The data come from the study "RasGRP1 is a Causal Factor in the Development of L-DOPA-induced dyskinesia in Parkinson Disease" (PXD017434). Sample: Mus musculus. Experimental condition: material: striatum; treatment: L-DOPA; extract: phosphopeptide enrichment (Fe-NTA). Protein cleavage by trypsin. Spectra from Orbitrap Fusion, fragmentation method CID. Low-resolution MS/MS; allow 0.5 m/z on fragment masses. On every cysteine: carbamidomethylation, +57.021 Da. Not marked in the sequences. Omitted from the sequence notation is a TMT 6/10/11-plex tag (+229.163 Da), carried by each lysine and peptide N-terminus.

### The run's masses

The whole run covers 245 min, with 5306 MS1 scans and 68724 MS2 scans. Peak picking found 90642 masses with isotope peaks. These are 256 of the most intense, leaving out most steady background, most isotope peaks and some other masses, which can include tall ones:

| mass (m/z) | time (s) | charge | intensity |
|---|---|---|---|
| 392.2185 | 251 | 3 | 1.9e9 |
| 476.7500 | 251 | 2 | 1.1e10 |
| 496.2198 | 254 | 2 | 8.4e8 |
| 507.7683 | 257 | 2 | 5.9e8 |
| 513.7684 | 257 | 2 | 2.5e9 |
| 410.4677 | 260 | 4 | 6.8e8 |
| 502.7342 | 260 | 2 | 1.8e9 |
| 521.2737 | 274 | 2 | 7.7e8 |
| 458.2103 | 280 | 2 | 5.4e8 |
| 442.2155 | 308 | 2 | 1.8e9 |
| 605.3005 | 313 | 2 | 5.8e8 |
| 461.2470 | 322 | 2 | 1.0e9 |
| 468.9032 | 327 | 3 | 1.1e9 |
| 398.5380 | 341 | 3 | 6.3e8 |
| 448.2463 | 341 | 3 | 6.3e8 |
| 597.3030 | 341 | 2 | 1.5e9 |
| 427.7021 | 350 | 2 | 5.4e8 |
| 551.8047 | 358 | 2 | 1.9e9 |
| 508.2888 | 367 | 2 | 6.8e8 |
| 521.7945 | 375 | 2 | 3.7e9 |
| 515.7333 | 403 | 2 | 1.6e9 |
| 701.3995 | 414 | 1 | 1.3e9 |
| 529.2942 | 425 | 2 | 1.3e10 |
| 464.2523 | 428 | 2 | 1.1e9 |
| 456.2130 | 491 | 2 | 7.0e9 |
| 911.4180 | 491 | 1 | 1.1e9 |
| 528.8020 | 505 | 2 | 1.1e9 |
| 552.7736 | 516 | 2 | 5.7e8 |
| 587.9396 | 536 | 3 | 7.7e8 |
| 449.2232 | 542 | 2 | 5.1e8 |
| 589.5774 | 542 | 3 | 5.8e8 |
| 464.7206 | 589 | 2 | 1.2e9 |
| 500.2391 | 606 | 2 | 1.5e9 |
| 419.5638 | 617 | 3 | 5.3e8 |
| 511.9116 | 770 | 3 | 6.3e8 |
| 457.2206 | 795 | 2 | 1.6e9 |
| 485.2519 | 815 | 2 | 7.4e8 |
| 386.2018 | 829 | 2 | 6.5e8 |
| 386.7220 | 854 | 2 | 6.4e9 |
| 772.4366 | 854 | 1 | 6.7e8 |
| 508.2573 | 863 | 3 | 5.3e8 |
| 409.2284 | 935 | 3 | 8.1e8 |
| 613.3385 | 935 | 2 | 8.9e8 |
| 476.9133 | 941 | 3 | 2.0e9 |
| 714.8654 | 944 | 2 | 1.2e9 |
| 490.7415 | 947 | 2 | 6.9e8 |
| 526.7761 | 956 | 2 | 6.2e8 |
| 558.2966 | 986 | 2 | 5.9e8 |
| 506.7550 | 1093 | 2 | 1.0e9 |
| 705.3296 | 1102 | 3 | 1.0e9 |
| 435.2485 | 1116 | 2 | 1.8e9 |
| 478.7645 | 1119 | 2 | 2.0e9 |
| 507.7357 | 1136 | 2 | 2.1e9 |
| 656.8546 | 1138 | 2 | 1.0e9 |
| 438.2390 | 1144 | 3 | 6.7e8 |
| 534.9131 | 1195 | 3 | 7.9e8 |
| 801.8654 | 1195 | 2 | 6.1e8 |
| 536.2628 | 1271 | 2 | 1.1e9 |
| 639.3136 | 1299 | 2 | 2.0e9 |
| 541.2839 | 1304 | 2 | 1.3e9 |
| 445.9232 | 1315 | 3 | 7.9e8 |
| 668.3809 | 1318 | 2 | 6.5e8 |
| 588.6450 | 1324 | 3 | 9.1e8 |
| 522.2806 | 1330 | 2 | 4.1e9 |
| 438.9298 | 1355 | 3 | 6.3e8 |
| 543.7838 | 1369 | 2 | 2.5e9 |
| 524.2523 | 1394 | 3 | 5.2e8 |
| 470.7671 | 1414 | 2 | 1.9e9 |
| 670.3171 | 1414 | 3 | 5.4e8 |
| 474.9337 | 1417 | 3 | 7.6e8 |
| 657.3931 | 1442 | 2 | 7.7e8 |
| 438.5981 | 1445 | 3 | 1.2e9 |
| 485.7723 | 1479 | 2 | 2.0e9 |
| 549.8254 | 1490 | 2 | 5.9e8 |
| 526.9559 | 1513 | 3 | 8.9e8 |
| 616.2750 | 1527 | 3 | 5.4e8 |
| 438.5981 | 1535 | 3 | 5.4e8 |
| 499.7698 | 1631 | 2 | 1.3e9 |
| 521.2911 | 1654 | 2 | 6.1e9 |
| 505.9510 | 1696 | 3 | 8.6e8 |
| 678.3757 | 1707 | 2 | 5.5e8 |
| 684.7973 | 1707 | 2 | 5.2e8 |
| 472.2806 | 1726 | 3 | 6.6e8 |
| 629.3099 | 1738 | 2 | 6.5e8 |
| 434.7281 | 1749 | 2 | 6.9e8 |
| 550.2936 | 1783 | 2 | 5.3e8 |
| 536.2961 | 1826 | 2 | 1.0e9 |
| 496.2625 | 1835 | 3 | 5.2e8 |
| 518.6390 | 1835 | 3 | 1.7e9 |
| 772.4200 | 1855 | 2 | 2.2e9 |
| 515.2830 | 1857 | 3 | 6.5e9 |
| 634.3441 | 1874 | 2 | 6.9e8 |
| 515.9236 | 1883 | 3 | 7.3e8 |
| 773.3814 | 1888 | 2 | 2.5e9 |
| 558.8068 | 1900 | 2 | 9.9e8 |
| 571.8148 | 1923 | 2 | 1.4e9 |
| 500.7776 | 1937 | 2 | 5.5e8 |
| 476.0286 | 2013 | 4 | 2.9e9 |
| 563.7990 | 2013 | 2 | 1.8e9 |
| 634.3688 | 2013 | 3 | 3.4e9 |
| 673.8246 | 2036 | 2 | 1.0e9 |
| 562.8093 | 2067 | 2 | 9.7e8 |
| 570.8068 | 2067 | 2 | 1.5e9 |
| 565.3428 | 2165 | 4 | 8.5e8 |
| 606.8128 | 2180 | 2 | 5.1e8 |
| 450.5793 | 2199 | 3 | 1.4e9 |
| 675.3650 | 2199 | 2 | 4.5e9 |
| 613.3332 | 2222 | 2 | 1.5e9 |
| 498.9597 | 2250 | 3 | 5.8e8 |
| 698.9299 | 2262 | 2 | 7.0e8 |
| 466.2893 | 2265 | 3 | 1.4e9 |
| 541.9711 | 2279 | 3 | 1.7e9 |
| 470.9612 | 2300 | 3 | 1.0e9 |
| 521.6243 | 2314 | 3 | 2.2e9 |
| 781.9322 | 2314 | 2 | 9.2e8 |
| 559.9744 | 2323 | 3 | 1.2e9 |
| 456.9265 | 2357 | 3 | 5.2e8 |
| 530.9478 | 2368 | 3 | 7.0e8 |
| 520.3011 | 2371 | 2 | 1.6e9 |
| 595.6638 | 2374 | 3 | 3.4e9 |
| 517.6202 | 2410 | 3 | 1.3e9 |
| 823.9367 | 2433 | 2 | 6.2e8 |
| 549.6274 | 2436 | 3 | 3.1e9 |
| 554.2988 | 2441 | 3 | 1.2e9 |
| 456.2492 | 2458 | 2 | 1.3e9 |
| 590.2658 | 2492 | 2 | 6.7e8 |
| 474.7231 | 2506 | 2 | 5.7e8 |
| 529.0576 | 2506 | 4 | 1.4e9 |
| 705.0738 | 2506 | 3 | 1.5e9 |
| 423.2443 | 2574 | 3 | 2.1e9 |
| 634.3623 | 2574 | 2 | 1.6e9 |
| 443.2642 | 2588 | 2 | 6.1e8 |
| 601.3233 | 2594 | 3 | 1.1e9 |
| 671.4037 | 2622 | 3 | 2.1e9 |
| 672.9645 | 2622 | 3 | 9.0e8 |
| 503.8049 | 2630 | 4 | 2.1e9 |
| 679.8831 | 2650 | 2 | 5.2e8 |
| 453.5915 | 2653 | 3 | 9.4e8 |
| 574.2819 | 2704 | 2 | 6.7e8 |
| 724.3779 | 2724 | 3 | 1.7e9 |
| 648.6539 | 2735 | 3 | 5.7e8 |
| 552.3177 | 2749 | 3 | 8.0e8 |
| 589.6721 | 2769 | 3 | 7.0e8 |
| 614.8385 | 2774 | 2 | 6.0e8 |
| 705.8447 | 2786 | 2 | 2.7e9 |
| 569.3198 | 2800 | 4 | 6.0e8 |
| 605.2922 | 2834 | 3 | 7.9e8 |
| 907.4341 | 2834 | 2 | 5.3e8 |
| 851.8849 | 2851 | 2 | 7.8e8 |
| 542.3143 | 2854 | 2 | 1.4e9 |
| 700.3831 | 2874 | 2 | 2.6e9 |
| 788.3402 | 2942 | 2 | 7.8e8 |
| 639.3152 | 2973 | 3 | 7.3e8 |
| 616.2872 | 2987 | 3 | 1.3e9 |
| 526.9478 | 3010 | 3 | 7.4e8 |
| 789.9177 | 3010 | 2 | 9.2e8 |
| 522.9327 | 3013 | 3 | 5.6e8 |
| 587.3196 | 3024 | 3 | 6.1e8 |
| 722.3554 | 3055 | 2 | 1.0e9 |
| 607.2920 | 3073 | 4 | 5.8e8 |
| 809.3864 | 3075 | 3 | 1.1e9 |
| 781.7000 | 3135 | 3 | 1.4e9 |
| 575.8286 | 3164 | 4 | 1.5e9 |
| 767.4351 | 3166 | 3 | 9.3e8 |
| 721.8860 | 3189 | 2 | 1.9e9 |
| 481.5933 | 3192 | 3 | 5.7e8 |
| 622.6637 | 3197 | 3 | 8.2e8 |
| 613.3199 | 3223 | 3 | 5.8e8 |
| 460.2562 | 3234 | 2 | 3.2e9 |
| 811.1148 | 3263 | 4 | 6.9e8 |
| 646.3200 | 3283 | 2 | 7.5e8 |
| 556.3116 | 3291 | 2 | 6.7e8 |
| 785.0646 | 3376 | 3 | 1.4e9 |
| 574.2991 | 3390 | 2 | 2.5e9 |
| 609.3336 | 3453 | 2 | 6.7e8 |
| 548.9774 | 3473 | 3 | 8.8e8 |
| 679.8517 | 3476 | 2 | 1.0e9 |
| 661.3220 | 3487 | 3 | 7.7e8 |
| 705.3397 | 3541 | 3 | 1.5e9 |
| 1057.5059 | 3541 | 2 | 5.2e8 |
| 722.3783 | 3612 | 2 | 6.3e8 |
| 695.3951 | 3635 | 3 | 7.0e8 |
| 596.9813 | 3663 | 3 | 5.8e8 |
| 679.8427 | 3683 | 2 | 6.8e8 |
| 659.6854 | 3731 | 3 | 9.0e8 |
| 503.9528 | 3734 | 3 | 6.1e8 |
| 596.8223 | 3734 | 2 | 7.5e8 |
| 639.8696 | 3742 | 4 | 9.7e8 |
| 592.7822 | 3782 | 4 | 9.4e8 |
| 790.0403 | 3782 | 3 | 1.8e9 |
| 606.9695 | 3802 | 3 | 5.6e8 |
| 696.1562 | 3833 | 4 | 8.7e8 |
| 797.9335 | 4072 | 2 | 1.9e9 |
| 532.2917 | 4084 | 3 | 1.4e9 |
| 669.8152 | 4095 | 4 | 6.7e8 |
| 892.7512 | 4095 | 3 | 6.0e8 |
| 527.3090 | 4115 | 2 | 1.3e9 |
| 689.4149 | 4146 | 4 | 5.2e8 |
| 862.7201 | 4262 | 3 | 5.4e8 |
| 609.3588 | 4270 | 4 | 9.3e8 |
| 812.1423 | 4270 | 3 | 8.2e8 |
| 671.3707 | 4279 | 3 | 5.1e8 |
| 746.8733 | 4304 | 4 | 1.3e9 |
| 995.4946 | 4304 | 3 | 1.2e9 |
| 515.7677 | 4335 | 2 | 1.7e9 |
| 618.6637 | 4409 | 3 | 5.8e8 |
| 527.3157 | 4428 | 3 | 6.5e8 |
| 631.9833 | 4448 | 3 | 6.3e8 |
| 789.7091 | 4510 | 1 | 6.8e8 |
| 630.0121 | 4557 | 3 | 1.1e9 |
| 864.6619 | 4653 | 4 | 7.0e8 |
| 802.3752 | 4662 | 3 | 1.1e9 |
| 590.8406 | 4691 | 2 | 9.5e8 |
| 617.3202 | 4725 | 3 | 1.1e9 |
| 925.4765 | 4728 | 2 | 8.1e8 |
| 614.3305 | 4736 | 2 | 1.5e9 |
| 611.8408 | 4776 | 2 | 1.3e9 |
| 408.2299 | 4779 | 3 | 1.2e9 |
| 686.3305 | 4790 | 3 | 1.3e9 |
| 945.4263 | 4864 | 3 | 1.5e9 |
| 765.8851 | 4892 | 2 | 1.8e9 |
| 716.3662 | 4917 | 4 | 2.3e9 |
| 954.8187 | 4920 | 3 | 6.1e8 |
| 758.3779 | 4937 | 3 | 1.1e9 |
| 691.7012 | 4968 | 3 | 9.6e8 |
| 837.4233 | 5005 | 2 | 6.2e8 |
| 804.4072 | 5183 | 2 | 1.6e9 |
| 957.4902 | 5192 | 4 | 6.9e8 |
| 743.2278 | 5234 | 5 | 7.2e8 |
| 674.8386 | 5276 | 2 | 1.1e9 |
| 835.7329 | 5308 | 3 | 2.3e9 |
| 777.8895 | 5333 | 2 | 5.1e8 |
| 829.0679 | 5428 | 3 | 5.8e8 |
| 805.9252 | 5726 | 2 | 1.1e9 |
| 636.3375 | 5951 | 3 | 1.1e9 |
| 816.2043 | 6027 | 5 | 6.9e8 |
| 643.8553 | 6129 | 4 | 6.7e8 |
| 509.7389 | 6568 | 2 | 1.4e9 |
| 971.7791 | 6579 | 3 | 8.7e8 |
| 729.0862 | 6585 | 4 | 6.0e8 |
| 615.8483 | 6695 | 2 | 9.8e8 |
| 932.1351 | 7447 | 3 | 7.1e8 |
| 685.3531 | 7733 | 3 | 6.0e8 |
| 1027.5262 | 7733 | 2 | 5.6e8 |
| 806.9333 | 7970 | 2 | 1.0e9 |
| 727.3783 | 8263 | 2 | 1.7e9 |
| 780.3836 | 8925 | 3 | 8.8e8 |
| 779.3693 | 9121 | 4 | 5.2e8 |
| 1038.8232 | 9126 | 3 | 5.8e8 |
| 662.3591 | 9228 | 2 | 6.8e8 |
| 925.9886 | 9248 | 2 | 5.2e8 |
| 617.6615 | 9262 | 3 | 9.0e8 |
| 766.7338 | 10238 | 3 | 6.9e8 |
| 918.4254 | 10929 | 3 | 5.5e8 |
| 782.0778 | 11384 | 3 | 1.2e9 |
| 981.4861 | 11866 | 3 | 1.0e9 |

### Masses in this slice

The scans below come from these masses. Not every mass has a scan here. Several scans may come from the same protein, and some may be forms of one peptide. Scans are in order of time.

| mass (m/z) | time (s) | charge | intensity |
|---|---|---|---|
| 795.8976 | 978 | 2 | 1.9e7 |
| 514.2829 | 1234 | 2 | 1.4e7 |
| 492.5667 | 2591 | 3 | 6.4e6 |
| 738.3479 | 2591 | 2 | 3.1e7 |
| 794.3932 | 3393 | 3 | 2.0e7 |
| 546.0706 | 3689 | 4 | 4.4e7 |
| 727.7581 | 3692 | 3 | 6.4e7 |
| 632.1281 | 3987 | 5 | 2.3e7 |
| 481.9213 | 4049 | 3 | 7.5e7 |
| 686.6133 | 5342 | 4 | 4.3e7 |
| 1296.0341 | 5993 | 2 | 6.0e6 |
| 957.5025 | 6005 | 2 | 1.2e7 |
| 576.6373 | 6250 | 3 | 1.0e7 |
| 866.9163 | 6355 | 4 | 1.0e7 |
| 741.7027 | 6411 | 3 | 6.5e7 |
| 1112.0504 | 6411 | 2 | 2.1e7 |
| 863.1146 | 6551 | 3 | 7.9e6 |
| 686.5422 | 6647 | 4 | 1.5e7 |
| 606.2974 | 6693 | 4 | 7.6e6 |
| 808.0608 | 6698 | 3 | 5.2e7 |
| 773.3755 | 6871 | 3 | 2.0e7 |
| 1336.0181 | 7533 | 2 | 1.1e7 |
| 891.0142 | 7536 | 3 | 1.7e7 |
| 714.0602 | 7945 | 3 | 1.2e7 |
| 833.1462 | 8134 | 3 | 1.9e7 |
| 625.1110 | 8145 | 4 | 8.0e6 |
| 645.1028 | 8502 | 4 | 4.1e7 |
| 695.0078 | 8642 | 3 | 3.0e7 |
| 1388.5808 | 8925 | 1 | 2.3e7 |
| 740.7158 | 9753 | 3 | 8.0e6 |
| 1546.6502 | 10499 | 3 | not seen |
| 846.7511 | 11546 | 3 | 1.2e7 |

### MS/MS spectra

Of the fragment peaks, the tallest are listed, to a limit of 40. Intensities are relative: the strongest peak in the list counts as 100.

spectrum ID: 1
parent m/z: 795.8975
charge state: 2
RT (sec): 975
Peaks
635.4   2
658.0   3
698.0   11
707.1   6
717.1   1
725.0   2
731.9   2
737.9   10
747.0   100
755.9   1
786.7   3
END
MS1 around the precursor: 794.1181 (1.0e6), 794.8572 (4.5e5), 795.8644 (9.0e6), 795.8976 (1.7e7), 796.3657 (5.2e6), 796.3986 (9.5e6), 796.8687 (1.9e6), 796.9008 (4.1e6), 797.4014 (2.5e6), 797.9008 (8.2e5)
Possible sequences:
1) SS[Phospho]KDTSTGGGR [25%]
2) S[Phospho]SKDTSTGGGR [20%]
3) SSKDTS[Phospho]TGGGR [5%]
4) anything else [50%]
Labelled peaks (top candidate): 635.4 is y7 | 747.0 is parent-H3PO4++

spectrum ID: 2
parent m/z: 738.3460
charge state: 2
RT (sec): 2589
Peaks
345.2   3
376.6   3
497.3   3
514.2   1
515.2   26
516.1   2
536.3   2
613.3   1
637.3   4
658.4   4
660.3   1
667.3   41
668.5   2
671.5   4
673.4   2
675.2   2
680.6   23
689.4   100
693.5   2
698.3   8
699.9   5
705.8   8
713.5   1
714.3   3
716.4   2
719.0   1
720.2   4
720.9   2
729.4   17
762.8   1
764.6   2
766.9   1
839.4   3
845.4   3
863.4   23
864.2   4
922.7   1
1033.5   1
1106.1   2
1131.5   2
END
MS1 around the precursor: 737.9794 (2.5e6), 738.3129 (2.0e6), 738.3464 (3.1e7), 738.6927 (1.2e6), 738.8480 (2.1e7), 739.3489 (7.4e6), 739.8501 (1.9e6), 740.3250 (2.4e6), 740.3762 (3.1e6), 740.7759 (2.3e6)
Possible sequences:
1) DTS[Phospho]PETCK [95%]
2) DT[Phospho]SPETCK [5%]
Labelled peaks (top candidate): 637.3 is y3 +TCK | 863.4 is y5 +PE | 345.2 is b1 +D | 613.3 is b3 +TS[Phospho] | 839.4 is b5 +PE | 845.4 is y5-H2O | 1033.5 is y7-H3PO4 | 515.2 is b3-H3PO4 | 689.4 is parent-H3PO4++ | 729.4 is parent-H2O++ | 516.1 is b3-H3PO4 13C

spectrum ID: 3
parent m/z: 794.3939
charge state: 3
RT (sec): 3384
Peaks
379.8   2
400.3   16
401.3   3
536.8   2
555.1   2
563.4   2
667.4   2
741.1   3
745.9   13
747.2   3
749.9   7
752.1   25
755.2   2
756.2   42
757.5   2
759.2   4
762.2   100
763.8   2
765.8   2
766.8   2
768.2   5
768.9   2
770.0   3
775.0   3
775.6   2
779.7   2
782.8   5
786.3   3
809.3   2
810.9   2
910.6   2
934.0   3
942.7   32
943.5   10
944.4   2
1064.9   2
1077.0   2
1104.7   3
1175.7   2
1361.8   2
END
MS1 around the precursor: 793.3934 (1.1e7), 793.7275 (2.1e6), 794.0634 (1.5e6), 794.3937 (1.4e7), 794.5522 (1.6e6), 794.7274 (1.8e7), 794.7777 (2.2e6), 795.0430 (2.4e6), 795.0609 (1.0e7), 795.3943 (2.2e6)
Possible sequences:
1) TVVSSGSAAGEGEVRPST[Phospho]PQR [80%]
2) TVVSSGSAAGEGEVRPS[Phospho]TPQR [10%]
Labelled peaks (top candidate): 400.3 is y3 +PQR | 768.2 is y14++ | 1175.7 is b11 | 1361.8 is b13 +GE | 667.4 is y6-H3PO4 | 555.1 is y10-H3PO4++ | 942.7 is b18-H3PO4++ | 762.2 is parent-H3PO4+++ | 401.3 is y3 13C

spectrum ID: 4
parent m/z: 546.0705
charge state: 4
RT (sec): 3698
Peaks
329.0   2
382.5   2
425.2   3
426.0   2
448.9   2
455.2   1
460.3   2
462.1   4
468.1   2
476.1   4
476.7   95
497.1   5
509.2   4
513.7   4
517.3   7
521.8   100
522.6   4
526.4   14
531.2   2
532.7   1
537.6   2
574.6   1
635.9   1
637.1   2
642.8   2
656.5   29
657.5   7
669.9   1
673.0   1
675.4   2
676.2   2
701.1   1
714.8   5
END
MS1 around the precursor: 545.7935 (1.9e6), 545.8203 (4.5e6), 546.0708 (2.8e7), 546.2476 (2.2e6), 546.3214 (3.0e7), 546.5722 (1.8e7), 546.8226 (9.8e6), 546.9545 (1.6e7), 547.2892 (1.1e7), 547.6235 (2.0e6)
Possible sequences:
1) KKAEEAT[Phospho]PVTALR [99%]
Labelled peaks: 460.3 is y4 | 656.5 is y6 +PV | 526.4 is y12-H2O+++ | 476.7 is b7-H3PO4+++ | 521.8 is parent-H3PO4++++ | 657.5 is y6 13C

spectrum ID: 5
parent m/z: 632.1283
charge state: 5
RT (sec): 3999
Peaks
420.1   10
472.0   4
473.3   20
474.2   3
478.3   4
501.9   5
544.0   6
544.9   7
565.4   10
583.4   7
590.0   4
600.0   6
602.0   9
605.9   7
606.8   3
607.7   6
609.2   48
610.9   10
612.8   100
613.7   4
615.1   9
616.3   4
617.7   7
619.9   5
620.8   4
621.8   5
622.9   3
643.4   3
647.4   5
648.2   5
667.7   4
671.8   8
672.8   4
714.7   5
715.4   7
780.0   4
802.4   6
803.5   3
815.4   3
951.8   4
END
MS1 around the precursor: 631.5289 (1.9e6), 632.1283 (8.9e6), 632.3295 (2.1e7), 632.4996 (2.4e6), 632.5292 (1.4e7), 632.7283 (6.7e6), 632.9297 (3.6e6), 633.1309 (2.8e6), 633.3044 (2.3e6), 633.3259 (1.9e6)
Possible sequences:
1) DGATAEAPVLGTFSGNQLPSSITSSGHVAR [40%]
2) anything else [60%]
Labelled peaks: 473.3 is b3 +DGA | 609.2 is y6-NH3 | 474.2 is b3 13C

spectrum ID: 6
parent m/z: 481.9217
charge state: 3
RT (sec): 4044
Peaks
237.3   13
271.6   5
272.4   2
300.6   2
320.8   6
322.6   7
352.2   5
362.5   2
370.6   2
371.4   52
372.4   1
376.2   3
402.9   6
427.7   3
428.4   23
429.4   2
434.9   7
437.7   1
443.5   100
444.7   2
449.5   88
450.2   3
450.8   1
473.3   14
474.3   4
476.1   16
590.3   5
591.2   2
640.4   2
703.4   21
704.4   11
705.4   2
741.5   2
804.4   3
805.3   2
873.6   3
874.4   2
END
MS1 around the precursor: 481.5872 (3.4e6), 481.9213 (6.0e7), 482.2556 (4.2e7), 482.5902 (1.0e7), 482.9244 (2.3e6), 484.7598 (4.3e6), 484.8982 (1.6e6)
Possible sequences: unknown

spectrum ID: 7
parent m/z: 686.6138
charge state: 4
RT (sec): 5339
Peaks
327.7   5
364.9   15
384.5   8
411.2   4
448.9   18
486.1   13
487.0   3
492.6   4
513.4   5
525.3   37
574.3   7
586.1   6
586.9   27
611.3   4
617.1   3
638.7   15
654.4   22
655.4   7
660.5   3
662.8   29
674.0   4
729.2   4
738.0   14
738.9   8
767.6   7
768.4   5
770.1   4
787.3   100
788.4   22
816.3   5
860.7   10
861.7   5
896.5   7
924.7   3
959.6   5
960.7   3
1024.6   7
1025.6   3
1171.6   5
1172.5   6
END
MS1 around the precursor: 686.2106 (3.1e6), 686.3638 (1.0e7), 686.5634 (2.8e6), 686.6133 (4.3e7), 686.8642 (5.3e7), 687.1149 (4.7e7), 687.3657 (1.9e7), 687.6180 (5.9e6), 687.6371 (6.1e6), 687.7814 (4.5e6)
Possible sequences:
1) QQPALEQFPEAAAHST[Phospho]PVKR [70%]
2) QQPALEQFPEAAAHS[Phospho]TPVKR [30%]
Labelled peaks (top candidate): 364.9 is y4++ | 638.7 is y9++ | 674.0 is y10++ +A | 787.3 is y12++ +PE | 525.3 is y12+++ | 860.7 is y13++ +F | 924.7 is y14++ +Q | 486.1 is b2 +QQ | 654.4 is b4 +PA | 767.6 is b5 +L | 896.5 is b6 +E | 448.9 is b6++ | 1024.6 is b7 +Q | 1171.6 is b8 +F | 738.0 is y12-H3PO4++ | 959.6 is b16-H3PO4++ | 487.0 is b2 13C | 655.4 is b4 13C | 768.4 is b5 13C | 1025.6 is b7 13C

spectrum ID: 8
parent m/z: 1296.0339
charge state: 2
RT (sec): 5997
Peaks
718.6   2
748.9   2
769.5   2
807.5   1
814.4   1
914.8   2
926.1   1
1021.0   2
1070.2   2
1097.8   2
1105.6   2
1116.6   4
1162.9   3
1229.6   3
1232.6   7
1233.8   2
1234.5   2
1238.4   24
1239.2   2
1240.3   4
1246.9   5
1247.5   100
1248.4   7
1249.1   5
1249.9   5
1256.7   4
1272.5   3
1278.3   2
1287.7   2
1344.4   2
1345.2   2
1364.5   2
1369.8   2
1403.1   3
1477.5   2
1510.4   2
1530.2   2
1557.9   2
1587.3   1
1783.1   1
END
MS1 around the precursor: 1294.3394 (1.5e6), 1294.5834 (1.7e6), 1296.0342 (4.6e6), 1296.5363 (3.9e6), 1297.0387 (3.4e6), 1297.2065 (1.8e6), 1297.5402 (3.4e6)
Possible sequences:
1) AGPLGGSS[Phospho]YEEEEEEEGGGGGER [35%]
2) AGPLGGSSY[Phospho]EEEEEEEGGGGGER [20%]
3) AGPLGGS[Phospho]SYEEEEEEEGGGGGER [5%]
4) anything else [40%]
Labelled peaks (top candidate): 718.6 is y8 | 1105.6 is y11 +EEE | 1247.5 is parent-H3PO4++

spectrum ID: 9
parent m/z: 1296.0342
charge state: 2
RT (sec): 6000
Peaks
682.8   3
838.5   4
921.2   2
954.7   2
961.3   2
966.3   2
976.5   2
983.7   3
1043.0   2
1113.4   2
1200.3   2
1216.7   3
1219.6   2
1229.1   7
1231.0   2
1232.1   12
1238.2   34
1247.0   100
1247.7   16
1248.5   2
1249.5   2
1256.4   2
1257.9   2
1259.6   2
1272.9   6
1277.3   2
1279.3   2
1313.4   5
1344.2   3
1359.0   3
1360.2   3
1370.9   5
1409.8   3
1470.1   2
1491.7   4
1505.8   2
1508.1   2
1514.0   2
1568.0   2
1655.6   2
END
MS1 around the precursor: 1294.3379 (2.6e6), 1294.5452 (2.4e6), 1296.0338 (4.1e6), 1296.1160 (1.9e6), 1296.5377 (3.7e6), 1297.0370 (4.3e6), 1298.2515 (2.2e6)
Possible sequences:
1) AGPLGGSS[Phospho]YEEEEEEEGGGGGER [30%]
2) AGPLGGS[Phospho]SYEEEEEEEGGGGGER [25%]
3) anything else [45%]
Labelled peaks (top candidate): 976.5 is y10 | 1655.6 is y15 | 838.5 is b8-H3PO4 | 1259.6 is b11-H3PO4 | 1247.0 is parent-H3PO4++

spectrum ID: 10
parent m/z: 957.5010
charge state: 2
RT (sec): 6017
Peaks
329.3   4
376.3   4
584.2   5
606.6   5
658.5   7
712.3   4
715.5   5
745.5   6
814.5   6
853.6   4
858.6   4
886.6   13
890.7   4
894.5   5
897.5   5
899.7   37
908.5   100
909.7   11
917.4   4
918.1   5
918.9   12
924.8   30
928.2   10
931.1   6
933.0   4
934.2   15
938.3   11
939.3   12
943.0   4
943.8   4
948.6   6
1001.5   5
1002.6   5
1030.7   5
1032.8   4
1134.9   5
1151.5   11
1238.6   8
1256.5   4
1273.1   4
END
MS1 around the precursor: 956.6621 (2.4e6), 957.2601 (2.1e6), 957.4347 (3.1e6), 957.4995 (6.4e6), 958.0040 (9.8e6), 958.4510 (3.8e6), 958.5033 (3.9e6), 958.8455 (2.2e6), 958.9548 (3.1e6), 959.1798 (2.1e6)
Possible sequences:
1) VES[Phospho]TSVGSISPGGAK [40%]
2) VESTS[Phospho]VGSISPGGAK [30%]
3) VEST[Phospho]SVGSISPGGAK [25%]
Labelled peaks (top candidate): 376.3 is y1 +K | 658.5 is y5 | 745.5 is y6 +S | 858.6 is y7 +I | 1002.6 is y9 +GS | 329.3 is b1 +V | 1256.5 is b10 | 715.5 is b5-H3PO4 | 814.5 is b6-H3PO4 | 894.5 is b6-H2O | 1151.5 is b9-H2O | 1238.6 is b10-H2O | 908.5 is parent-H3PO4++ | 948.6 is parent-H2O++

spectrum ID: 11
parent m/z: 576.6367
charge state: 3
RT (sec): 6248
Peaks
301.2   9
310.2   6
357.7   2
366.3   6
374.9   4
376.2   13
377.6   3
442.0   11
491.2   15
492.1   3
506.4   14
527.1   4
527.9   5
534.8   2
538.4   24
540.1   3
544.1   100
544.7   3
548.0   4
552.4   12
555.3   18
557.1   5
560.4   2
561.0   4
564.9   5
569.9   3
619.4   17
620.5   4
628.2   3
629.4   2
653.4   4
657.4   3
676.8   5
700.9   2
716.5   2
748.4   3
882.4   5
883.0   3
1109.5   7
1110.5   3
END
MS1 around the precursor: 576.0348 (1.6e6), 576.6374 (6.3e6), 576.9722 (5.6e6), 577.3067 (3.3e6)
Possible sequences:
1) LNATAS[Phospho]LEQDK [95%]
Labelled peaks: 376.2 is y1 +K | 491.2 is y2 +D | 619.4 is y3 +Q | 310.2 is y3++ | 748.4 is y4 +E | 1109.5 is b8 | 555.3 is b8++ | 676.8 is b10++ +QD | 301.2 is y3-H2O++ | 882.4 is b7-H3PO4 | 442.0 is b7-H3PO4++ | 506.4 is b8-H3PO4++ | 544.1 is parent-H3PO4+++ | 492.1 is y2 13C | 620.5 is y3 13C | 1110.5 is b8 13C

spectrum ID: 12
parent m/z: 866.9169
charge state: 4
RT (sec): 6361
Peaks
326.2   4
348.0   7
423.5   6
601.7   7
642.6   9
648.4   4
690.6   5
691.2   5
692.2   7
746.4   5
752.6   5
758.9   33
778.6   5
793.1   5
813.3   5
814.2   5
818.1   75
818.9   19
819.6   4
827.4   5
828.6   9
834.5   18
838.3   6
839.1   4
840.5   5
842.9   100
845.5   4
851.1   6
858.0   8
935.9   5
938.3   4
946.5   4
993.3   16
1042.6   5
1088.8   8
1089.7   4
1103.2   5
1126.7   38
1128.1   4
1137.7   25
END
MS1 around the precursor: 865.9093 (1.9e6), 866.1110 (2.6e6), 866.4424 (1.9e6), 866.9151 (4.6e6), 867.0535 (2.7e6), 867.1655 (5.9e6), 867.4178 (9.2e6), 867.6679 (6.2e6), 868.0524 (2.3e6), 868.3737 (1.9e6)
Possible sequences:
1) KEEQAASPVAEDVGDVGVS[Phospho]S[Phospho]DDEKR [85%]
2) anything else [15%]
Labelled peaks: 845.5 is b3 +KEE | 993.3 is b15++ | 1042.6 is b16++ +V | 642.6 is y9-H3PO4++ | 818.1 is y12-H2O++ | 1126.7 is y19-H3PO4++ | 828.6 is b3-NH3 | 842.9 is parent-H3PO4++++

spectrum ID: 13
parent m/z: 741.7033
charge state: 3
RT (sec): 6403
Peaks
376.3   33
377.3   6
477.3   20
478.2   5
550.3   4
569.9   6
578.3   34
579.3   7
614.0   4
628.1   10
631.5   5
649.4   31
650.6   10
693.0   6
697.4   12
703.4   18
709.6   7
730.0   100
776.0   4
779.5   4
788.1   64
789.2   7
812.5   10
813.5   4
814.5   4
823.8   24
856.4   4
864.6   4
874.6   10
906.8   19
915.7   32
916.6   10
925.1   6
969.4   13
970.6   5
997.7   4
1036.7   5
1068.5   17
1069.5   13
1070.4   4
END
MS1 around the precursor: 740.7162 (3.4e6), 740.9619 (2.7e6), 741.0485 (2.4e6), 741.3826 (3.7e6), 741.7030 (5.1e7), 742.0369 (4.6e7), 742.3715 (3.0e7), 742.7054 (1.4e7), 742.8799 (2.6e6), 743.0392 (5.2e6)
Possible sequences:
1) DSVS[Phospho]AAEVGTGQYATTK [60%]
2) DS[Phospho]VSAAEVGTGQYATTK [40%]
Labelled peaks (top candidate): 376.3 is y1 +K | 477.3 is y2 +T | 578.3 is y3 +T | 649.4 is y4 +A | 812.5 is y5 +Y | 997.7 is y7 +GQ | 628.1 is y10++ +VGT | 969.4 is b7 | 1068.5 is b8 +V | 788.1 is b13++ | 823.8 is b14++ +A | 697.4 is b12-H2O++ | 915.7 is b16-H2O++ | 377.3 is y1 13C | 478.2 is y2 13C | 579.3 is y3 13C | 650.6 is y4 13C | 813.5 is y5 13C | 1069.5 is b8 13C

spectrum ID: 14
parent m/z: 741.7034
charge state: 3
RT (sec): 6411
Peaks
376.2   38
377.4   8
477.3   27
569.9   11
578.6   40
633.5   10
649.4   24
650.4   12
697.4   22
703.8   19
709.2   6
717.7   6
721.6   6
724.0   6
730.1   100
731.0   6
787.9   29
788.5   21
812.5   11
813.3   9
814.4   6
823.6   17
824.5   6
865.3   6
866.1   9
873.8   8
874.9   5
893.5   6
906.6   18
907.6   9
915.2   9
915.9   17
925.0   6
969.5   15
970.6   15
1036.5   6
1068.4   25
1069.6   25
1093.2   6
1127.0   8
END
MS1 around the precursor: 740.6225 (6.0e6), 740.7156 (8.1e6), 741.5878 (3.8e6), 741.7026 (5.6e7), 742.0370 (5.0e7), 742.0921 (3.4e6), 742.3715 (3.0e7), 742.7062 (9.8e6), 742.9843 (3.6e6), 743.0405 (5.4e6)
Possible sequences:
1) DSVS[Phospho]AAEVGTGQYATTK [55%]
2) DS[Phospho]VSAAEVGTGQYATTK [35%]
Labelled peaks (top candidate): 376.2 is y1 +K | 477.3 is y2 +T | 649.4 is y4 +AT | 812.5 is y5 +Y | 969.5 is b7 | 1068.4 is b8 +V | 787.9 is b13++ | 823.6 is b14++ +A | 873.8 is b15++ +T | 970.6 is b8-H3PO4 | 633.5 is b11-H2O++ | 697.4 is b12-H2O++ | 578.6 is y9++ or y3 | 709.2 is parent-H3PO4+++ | 377.4 is y1 13C | 650.4 is y4 13C

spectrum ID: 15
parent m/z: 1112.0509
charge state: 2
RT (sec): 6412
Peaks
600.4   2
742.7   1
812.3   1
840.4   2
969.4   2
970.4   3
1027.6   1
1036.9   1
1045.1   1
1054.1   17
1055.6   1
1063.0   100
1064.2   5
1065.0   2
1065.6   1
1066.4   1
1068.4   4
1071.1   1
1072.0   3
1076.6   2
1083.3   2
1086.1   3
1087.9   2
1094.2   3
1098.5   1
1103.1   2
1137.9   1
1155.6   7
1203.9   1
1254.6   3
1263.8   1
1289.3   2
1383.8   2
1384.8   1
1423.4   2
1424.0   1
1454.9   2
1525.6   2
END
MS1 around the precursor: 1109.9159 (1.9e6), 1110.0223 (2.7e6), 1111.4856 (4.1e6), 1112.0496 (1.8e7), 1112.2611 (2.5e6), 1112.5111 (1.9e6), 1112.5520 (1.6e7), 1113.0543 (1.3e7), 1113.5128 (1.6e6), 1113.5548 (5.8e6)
Possible sequences:
1) DSVS[Phospho]AAEVGTGQYATTK [45%]
2) DS[Phospho]VSAAEVGTGQYATTK [40%]
Labelled peaks (top candidate): 1155.6 is y9 | 1254.6 is y10 +V | 1383.8 is y11 +E | 1525.6 is y13 +AA | 1068.4 is b8 | 600.4 is b4-H3PO4 | 970.4 is b8-H3PO4 | 1027.6 is b9-H3PO4 | 1063.0 is parent-H3PO4++ | 1384.8 is y11 13C

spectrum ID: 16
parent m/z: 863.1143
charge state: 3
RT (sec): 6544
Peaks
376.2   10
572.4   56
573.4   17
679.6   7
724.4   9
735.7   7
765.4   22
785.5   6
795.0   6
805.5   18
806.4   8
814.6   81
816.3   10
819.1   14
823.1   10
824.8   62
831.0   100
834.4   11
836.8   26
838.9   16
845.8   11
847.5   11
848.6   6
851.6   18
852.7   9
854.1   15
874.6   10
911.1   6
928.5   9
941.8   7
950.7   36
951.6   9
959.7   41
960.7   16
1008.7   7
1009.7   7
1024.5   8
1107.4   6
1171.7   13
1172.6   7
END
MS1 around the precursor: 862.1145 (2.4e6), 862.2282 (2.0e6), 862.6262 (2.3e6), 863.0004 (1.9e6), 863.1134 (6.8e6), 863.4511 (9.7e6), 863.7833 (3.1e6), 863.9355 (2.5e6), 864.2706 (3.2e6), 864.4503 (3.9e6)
Possible sequences:
1) QQPALEQFPEAAAHST[Phospho]PVK [75%]
2) QQPALEQFPEAAAHS[Phospho]TPVK [15%]
Labelled peaks (top candidate): 376.2 is y1 +K | 572.4 is y3 +PV | 911.1 is y14++ | 1024.5 is b7 | 1171.7 is b8 +F | 874.6 is b14++ | 950.7 is y7-H3PO4 | 959.7 is b16-H3PO4++ | 573.4 is y3 13C | 951.6 is y7-H3PO4 13C

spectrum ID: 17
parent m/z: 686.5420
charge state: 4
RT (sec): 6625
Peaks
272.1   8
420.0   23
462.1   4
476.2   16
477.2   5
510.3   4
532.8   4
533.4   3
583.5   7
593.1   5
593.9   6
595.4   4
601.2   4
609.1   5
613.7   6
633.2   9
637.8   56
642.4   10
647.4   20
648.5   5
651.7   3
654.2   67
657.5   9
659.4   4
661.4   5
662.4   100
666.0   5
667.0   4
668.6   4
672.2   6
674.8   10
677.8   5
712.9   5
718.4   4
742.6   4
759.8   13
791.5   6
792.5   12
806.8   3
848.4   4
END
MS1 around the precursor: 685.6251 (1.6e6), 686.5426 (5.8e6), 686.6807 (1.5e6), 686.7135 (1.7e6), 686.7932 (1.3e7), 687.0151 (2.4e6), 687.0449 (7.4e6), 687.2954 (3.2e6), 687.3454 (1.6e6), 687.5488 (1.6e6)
Possible sequences: none found

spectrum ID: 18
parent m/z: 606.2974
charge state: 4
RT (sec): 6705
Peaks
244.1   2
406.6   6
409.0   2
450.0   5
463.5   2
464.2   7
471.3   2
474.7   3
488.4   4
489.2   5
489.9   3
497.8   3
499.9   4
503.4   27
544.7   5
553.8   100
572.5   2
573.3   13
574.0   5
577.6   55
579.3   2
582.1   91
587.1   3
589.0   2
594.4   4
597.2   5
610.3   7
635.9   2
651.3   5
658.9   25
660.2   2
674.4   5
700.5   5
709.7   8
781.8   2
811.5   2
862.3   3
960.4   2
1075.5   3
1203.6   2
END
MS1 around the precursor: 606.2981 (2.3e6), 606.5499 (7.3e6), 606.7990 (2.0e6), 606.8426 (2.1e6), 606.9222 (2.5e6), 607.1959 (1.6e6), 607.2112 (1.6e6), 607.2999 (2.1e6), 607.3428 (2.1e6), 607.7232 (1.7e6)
Possible sequences:
1) DLDGS[Phospho]YDQLTGHPPGPSK [95%]
Labelled peaks: 463.5 is y2 +SK | 811.5 is y6 | 503.4 is y8++ +GH | 553.8 is y9++ +T | 674.4 is y11++ +QL | 488.4 is y12+++ +D | 573.3 is b3 +DLD | 960.4 is b6 +GS[Phospho]Y | 1075.5 is b7 +D | 1203.6 is b8 +Q | 658.9 is b9++ +L | 709.7 is b10++ +T | 862.3 is b6-H3PO4 | 582.1 is parent-H3PO4++++

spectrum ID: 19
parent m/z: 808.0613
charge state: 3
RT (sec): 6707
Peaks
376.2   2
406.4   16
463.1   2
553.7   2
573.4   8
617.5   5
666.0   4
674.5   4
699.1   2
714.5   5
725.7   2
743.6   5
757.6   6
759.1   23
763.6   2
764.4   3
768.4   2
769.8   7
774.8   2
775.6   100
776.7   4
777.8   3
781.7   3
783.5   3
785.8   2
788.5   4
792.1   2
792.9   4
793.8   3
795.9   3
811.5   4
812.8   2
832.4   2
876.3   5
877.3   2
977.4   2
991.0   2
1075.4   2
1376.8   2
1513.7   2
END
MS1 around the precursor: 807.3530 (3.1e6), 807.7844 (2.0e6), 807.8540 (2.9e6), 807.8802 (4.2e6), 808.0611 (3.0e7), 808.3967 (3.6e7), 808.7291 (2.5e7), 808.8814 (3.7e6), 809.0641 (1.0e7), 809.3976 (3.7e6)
Same neutral mass as scan 18, in a different charge state and at about the same time. Shared peaks include that scan's b3, b7, y6 and y11++.
Possible sequences:
1) DLDGS[Phospho]YDQLTGHPPGPSK [99%]
Labelled peaks: 617.5 is y4 | 714.5 is y5 +P | 811.5 is y6 +P | 406.4 is y6++ | 674.5 is y11++ | 573.4 is b3 +DLD | 1075.4 is b7 | 977.4 is b7-H3PO4 | 1376.8 is b11-H3PO4 | 1513.7 is b12-H3PO4 | 757.6 is b12-H3PO4++ | 775.6 is parent-H3PO4+++

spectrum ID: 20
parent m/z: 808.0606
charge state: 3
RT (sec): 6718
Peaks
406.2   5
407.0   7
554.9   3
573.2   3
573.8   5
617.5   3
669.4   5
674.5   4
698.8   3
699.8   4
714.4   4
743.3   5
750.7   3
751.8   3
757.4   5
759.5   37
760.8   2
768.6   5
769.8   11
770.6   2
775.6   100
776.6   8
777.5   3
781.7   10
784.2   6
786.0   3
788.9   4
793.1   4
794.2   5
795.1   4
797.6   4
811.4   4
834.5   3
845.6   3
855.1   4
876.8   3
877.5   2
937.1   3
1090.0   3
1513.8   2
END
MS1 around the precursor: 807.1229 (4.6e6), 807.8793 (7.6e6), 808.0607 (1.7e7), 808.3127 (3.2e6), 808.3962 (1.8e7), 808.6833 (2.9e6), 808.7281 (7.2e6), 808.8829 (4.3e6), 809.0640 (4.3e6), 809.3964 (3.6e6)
The same neutral mass as scan 18, in a different charge state and at about the same time. Recurring here: that scan's b3, y6 and y11++.
Possible sequences:
1) DLDGS[Phospho]YDQLTGHPPGPSK [80%]
2) DLDGSYDQLT[Phospho]GHPPGPSK [5%]
Labelled peaks (top candidate): 617.5 is y4 | 714.4 is y5 +P | 811.4 is y6 +P | 674.5 is y11++ | 573.2 is b3 +DLD | 876.8 is y15-H3PO4++ | 1513.8 is b12-H3PO4 | 757.4 is b12-H3PO4++ | 775.6 is parent-H3PO4+++

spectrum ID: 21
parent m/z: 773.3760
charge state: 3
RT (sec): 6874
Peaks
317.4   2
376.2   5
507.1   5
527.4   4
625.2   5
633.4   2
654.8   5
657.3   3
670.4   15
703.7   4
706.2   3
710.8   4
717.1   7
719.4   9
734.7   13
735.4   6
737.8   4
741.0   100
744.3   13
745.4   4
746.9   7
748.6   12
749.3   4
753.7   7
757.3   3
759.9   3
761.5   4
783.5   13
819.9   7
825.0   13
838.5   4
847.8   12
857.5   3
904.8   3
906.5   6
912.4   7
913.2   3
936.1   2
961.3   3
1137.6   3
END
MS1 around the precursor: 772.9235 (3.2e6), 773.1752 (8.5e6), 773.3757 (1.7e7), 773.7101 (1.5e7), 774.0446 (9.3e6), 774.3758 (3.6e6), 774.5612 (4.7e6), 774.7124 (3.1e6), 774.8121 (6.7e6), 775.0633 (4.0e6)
Possible sequences:
1) S[Phospho]LDGASVSENHEIYMK [80%]
2) SLDGASVS[Phospho]ENHEIYMK [10%]
3) SLDGAS[Phospho]VSENHEIYMK [10%]
Labelled peaks (top candidate): 376.2 is y1 +K | 670.4 is y3 +YM | 783.5 is y4 +I | 912.4 is y5 +E | 847.8 is y13++ | 625.2 is b3 +S[Phospho]LD | 703.7 is b11++ | 825.0 is b13++ +EI | 906.5 is b14++ +Y | 527.4 is b3-H3PO4 | 735.4 is b5-H2O | 654.8 is b11-H3PO4++ | 719.4 is b12-H3PO4++ | 857.5 is b14-H3PO4++ | 741.0 is parent-H3PO4+++

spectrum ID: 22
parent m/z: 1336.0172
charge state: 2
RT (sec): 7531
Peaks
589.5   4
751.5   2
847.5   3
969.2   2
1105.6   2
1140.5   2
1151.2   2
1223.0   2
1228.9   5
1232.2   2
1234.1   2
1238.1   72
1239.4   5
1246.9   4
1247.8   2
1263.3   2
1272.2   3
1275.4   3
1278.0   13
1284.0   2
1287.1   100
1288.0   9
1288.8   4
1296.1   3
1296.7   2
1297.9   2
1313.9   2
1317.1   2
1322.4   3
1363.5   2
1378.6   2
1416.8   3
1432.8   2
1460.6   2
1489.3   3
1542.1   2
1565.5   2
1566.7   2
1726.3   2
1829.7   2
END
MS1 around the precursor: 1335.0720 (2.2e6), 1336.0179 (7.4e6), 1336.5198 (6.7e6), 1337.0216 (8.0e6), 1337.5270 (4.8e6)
Possible sequences:
1) AGPLGGS[Phospho]S[Phospho]YEEEEEEEGGGGGER [50%]
2) AGPLGGS[Phospho]SY[Phospho]EEEEEEEGGGGGER [25%]
3) AGPLGGSS[Phospho]Y[Phospho]EEEEEEEGGGGGER [15%]
Labelled peaks (top candidate): 589.5 is y7 | 847.5 is y9 +EE | 1105.6 is y11 +EE | 1566.7 is b12 | 751.5 is b7-H3PO4 | 1287.1 is parent-H3PO4++

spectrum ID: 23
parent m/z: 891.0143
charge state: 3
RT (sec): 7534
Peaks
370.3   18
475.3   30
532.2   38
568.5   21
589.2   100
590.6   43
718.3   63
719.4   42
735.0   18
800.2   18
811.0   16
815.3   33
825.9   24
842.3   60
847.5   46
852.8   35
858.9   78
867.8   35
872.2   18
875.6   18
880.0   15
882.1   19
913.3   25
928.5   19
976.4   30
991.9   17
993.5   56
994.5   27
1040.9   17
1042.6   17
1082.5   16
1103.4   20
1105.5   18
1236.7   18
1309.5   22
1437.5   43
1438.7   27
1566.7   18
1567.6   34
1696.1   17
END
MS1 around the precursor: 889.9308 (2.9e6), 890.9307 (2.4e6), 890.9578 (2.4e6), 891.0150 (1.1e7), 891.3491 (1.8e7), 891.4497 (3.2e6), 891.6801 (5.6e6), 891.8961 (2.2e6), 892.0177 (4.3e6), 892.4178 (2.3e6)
Possible sequences:
1) AGPLGGS[Phospho]S[Phospho]YEEEEEEEGGGGGER [50%]
2) AGPLGGS[Phospho]SY[Phospho]EEEEEEEGGGGGER [20%]
3) AGPLGGSS[Phospho]Y[Phospho]EEEEEEEGGGGGER [20%]
Labelled peaks (top candidate): 475.3 is y5 | 532.2 is y6 +G | 589.2 is y7 +G | 718.3 is y8 +E | 847.5 is y9 +E | 976.4 is y10 +E | 1105.5 is y11 +E | 1437.5 is b11 | 1566.7 is b12 +E | 913.3 is b14++ +EE | 735.0 is b12-H3PO4++ | 928.5 is b15-H3PO4++ | 858.9 is parent-H3PO4+++ | 1438.7 is b11 13C

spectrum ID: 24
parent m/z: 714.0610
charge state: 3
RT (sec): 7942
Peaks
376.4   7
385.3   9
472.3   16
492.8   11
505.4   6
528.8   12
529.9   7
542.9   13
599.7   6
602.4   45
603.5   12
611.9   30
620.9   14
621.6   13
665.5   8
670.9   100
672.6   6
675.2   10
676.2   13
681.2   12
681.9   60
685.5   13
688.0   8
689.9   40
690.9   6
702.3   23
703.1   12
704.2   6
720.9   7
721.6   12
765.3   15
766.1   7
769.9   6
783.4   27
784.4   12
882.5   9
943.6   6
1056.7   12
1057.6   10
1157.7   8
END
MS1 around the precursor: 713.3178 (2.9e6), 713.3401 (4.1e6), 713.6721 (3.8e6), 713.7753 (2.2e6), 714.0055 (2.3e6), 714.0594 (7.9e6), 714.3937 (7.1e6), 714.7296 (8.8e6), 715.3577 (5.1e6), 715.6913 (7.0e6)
Possible sequences:
1) GISQTNLITTVT[Phospho]PEK [90%]
2) GISQTNLITT[Phospho]VTPEK [10%]
Labelled peaks (top candidate): 376.4 is y1 +K | 505.4 is y2 +E | 602.4 is y3 +P | 783.4 is y4 +T[Phospho] | 882.5 is y5 +V | 542.9 is y7++ +TT | 599.7 is y8++ +I | 943.6 is b7 | 472.3 is b7++ | 1056.7 is b8 +I | 528.8 is b8++ | 1157.7 is b9 +T | 685.5 is y4-H3PO4 | 765.3 is y4-H2O | 620.9 is b10-H2O++ | 720.9 is b12-H3PO4++ | 603.5 is y3 13C | 766.1 is y4-H2O 13C | 1057.6 is b8 13C

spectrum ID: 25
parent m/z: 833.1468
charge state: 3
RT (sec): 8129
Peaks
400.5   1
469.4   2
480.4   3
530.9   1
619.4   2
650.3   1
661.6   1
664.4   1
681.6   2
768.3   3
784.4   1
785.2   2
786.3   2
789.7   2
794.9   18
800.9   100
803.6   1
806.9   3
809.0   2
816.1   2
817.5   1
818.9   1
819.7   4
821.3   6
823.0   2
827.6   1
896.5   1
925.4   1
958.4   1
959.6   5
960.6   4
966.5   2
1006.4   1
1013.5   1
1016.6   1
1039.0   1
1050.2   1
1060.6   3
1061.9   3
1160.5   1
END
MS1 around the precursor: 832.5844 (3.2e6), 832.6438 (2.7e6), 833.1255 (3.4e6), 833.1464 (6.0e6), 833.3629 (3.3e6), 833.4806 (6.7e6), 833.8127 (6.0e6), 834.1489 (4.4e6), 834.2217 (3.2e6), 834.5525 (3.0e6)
Possible sequences:
1) GIS[Phospho]QTNLITTVTPEKK [85%]
2) GISQT[Phospho]NLITTVTPEKK [15%]
Labelled peaks (top candidate): 959.6 is y4 | 480.4 is y4++ | 1060.6 is y5 +T | 794.9 is y10++ | 966.5 is y13++ +QTN | 1061.9 is b15++ | 768.3 is a5 | 800.9 is parent-H3PO4+++ | 960.6 is y4 13C

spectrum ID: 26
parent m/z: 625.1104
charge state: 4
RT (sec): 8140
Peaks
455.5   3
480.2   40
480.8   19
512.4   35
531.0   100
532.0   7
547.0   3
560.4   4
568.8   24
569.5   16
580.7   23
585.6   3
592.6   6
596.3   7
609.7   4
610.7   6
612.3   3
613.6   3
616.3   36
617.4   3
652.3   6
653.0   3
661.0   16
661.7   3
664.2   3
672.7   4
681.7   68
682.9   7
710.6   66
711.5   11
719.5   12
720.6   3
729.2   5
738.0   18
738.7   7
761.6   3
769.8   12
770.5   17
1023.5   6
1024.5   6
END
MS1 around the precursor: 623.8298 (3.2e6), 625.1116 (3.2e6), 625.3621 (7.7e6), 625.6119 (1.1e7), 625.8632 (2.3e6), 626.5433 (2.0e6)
Possible sequences:
1) GIS[Phospho]QTNLITTVTPEKK [50%]
2) GISQT[Phospho]NLITTVTPEKK [35%]
Labelled peaks (top candidate): 531.0 is y5++ | 580.7 is y6++ +V | 681.7 is y8++ +TT | 1023.5 is b7 | 512.4 is b7++ | 568.8 is b8++ +I | 719.5 is b11++ +TTV | 661.0 is b10-H2O++ | 710.6 is b11-H2O++ | 738.0 is y9++ or y15+++ | 769.8 is b13-H3PO4++ or b12++

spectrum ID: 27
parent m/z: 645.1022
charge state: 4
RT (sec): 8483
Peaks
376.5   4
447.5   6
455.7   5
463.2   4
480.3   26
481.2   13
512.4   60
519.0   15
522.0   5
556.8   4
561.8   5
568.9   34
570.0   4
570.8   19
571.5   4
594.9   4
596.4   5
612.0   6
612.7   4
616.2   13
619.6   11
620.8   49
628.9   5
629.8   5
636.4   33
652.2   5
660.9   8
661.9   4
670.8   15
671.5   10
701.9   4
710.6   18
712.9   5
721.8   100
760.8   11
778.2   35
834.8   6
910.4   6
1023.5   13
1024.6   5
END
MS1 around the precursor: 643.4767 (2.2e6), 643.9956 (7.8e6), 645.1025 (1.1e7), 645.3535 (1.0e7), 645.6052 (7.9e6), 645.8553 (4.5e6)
Possible sequences:
1) GIS[Phospho]QTNLITTVT[Phospho]PEKK [70%]
2) GISQT[Phospho]NLITTVT[Phospho]PEKK [25%]
Labelled peaks (top candidate): 480.3 is y4++ | 721.8 is y8++ | 778.2 is y9++ +I | 519.0 is y9+++ | 834.8 is y10++ +L | 910.4 is b6 | 1023.5 is b7 +L | 512.4 is b7++ | 568.9 is b8++ +I | 619.6 is b9++ +T | 522.0 is y5-H3PO4++ | 660.9 is b10-H2O++ | 710.6 is b11-H2O++ | 760.8 is b12-H3PO4++ | 570.8 is y5++ or b9-H3PO4++ | 670.8 is b11-H3PO4++ or y7++ | 620.8 is parent-H3PO4++++ | 1024.6 is b7 13C

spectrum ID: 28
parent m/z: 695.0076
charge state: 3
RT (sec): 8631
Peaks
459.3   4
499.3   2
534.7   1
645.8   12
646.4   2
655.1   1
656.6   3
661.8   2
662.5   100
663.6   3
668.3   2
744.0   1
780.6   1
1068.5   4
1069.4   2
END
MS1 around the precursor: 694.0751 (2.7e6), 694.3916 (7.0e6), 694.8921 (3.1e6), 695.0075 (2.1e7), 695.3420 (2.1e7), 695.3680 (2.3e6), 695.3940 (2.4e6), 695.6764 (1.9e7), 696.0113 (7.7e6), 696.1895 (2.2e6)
Possible sequences:
1) SLS[Phospho]APLHPEFEEVYR [50%]
2) S[Phospho]LSAPLHPEFEEVYR [40%]
Labelled peaks (top candidate): 1068.5 is y8 | 668.3 is b4 | 499.3 is b3-H3PO4 | 459.3 is b7-H3PO4++ | 645.8 is b10-H3PO4++ | 662.5 is parent-H3PO4+++ | 1069.4 is y8 13C

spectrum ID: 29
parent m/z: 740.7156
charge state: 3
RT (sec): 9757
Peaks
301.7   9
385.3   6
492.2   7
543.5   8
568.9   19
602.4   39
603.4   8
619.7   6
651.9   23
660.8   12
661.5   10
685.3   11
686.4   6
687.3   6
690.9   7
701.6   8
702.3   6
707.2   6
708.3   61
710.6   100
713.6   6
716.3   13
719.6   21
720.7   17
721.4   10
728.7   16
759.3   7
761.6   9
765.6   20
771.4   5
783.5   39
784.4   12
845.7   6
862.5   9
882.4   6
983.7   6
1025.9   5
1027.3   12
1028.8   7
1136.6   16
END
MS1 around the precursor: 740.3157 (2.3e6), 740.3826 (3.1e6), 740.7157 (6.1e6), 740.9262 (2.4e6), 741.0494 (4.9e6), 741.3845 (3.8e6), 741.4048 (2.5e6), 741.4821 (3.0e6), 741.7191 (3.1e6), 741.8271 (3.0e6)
Compared with scan 24, the neutral mass is about 79.96 Da heavier. Shared peaks include that scan's y3 and y4. Shifted by that mass, divided by the ion's charge: scan 24's b8 to 1136.6, b8++ to 568.9.
Possible sequences:
1) GIS[Phospho]QTNLITTVT[Phospho]PEK [55%]
2) GISQT[Phospho]NLITTVT[Phospho]PEK [25%]
3) anything else [20%]
Labelled peaks (top candidate): 602.4 is y3 +PEK | 301.7 is y3++ | 783.5 is y4 +T[Phospho] | 983.7 is y6 +TV | 1136.6 is b8 | 568.9 is b8++ | 619.7 is b9++ +T | 719.6 is b11++ +TV | 685.3 is y4-H3PO4 | 660.8 is b10-H2O++ | 710.6 is b11-H2O++ | 708.3 is parent-H3PO4+++ | 603.4 is y3 13C | 686.4 is y4-H3PO4 13C

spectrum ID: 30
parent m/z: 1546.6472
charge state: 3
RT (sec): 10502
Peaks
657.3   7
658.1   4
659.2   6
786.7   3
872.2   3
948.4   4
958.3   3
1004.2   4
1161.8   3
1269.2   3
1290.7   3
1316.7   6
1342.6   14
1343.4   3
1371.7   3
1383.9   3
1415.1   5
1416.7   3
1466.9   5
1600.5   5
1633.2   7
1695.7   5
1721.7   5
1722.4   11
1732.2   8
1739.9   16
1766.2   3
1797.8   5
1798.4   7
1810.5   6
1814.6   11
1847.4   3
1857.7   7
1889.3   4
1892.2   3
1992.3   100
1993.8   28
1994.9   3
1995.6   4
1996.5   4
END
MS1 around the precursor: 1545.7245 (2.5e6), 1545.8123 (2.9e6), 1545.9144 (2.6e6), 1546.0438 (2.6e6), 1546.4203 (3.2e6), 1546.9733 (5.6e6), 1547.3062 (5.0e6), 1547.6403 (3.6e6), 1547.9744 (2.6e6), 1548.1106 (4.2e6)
Possible sequences: no confident match

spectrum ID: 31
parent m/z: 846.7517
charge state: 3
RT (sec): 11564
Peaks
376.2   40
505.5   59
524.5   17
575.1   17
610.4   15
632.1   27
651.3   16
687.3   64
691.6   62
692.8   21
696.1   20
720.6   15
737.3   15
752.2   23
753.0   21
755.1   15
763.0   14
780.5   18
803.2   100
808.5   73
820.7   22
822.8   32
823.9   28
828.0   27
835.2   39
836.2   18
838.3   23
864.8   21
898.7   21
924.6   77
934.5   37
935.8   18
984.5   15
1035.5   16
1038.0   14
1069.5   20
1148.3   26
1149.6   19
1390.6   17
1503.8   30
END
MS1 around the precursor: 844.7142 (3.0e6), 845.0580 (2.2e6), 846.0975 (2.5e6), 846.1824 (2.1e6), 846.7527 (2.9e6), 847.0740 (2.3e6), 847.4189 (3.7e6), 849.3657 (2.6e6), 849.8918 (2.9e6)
Possible sequences:
1) TFLETS[Phospho]TETALTNEWEK [45%]
2) TFLET[Phospho]STETALTNEWEK [25%]
3) TFLETST[Phospho]ETALTNEWEK [20%]
4) TFLETSTET[Phospho]ALTNEWEK [5%]
Labelled peaks (top candidate): 376.2 is y1 +K | 505.5 is y2 +E | 691.6 is y3 +W | 820.7 is y4 +E | 934.5 is y5 +N | 1035.5 is y6 +T | 575.1 is y7++ +L | 720.6 is b4 | 1390.6 is b10 | 696.1 is b10++ | 1503.8 is b11 +L | 803.2 is b12++ +T | 924.6 is b14++ +NE | 651.3 is b9-H2O++ | 687.3 is b10-H2O++

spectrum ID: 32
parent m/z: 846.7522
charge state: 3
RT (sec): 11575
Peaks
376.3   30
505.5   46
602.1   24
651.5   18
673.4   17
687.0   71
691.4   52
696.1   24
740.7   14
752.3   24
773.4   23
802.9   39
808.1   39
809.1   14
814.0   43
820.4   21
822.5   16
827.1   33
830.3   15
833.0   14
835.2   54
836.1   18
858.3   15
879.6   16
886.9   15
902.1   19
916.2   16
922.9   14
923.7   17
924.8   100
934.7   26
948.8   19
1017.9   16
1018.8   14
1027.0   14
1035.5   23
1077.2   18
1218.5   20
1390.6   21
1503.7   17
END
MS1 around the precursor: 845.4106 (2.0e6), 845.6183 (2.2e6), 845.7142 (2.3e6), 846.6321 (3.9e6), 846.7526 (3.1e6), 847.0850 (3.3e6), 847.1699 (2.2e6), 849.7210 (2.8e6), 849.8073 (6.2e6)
Possible sequences:
1) TFLETS[Phospho]TETALTNEWEK [40%]
2) TFLET[Phospho]STETALTNEWEK [30%]
3) TFLETST[Phospho]ETALTNEWEK [10%]
4) T[Phospho]FLETSTETALTNEWEK [10%]
Labelled peaks (top candidate): 376.3 is y1 +K | 505.5 is y2 +E | 691.4 is y3 +W | 820.4 is y4 +E | 934.7 is y5 +N | 1035.5 is y6 +T | 1218.5 is b8 | 1390.6 is b10 +TA | 696.1 is b10++ | 1503.7 is b11 +L | 752.3 is b11++ | 802.9 is b12++ +T | 924.8 is b14++ +NE | 1017.9 is b15++ +W | 673.4 is y3-H2O | 651.5 is b9-H2O++ | 687.0 is b10-H2O++ | 814.0 is parent-H3PO4+++

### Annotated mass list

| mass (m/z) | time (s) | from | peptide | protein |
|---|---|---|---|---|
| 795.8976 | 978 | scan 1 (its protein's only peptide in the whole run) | SS[Phospho]KDTSTGGGR (only a guess) | Grin1, if the peptide is right (rests on one peptide) |
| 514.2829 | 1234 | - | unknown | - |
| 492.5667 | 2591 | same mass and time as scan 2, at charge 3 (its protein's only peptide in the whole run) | DTS[Phospho]PETCK (site uncertain) | Dhx57 (rests on one peptide) |
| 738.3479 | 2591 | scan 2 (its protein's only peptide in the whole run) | DTS[Phospho]PETCK (site uncertain) | Dhx57 (rests on one peptide) |
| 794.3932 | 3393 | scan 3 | TVVSSGSAAGEGEVRPST[Phospho]PQR (site uncertain) | Xkr4 |
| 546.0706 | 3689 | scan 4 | KKAEEAT[Phospho]PVTALR | Epb41l3 |
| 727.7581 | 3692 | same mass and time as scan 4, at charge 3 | KKAEEAT[Phospho]PVTALR | Epb41l3 |
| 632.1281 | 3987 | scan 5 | DGATAEAPVLGTFSGNQLPSSITSSGHVAR (only a guess) | Csmd2, if the peptide is right |
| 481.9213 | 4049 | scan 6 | unknown | - |
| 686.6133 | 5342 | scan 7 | QQPALEQFPEAAAHST[Phospho]PVKR (site uncertain) | Epb41l3 |
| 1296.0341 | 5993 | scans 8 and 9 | AGPLGGSS[Phospho]YEEEEEEEGGGGGER (only a guess) | Nectin1, if the peptide is right |
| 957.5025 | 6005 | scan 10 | VES[Phospho]TSVGSISPGGAK (site uncertain) | Epb41l3 |
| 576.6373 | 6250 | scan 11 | LNATAS[Phospho]LEQDK | Wfs1 |
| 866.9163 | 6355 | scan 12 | KEEQAASPVAEDVGDVGVS[Phospho]S[Phospho]DDEKR | Lpin2 |
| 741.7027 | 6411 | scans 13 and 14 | DSVS[Phospho]AAEVGTGQYATTK (site uncertain) | Epb41l3 |
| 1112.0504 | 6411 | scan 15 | DSVS[Phospho]AAEVGTGQYATTK (site uncertain) | Epb41l3 |
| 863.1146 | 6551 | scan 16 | QQPALEQFPEAAAHST[Phospho]PVK (site uncertain) | Epb41l3 |
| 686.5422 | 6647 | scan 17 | unknown | - |
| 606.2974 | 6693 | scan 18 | DLDGS[Phospho]YDQLTGHPPGPSK | Kcnip2 |
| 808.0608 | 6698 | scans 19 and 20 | DLDGS[Phospho]YDQLTGHPPGPSK | Kcnip2 |
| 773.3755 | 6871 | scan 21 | S[Phospho]LDGASVSENHEIYMK (site uncertain) | Epb41l3 |
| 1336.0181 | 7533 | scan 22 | AGPLGGS[Phospho]S[Phospho]YEEEEEEEGGGGGER (site uncertain) | Nectin1 |
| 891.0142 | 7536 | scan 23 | AGPLGGS[Phospho]S[Phospho]YEEEEEEEGGGGGER (site uncertain) | Nectin1 |
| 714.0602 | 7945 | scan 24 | GISQTNLITTVT[Phospho]PEK (site uncertain) | Epb41l3 |
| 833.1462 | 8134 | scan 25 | GIS[Phospho]QTNLITTVTPEKK (site uncertain) | Epb41l3 |
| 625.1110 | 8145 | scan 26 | GIS[Phospho]QTNLITTVTPEKK (site uncertain) | Epb41l3 |
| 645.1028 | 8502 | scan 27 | GIS[Phospho]QTNLITTVT[Phospho]PEKK (site uncertain) | Epb41l3 |
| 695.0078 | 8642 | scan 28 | SLS[Phospho]APLHPEFEEVYR (site uncertain) | Ccdc92 |
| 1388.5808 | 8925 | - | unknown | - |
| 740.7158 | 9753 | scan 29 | GIS[Phospho]QTNLITTVT[Phospho]PEK (uncertain) | Epb41l3, if the peptide is right |
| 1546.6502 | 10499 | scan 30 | unknown | - |
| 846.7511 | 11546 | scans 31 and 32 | TFLETS[Phospho]TETALTNEWEK (site uncertain) | Epb41l3 |

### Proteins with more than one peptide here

- Scans 4, 7, 10, 13, 14, 15, 16, 21, 24, 25, 26, 27, 31 and 32: 9 peptides of Band 4.1-like protein 3 (Epb41l3, Q9WV92). These scans cover residues 49-68, 451-499, 512-524, 580-596 and 795-809 of its 929 residues. Scan 29 may belong here too.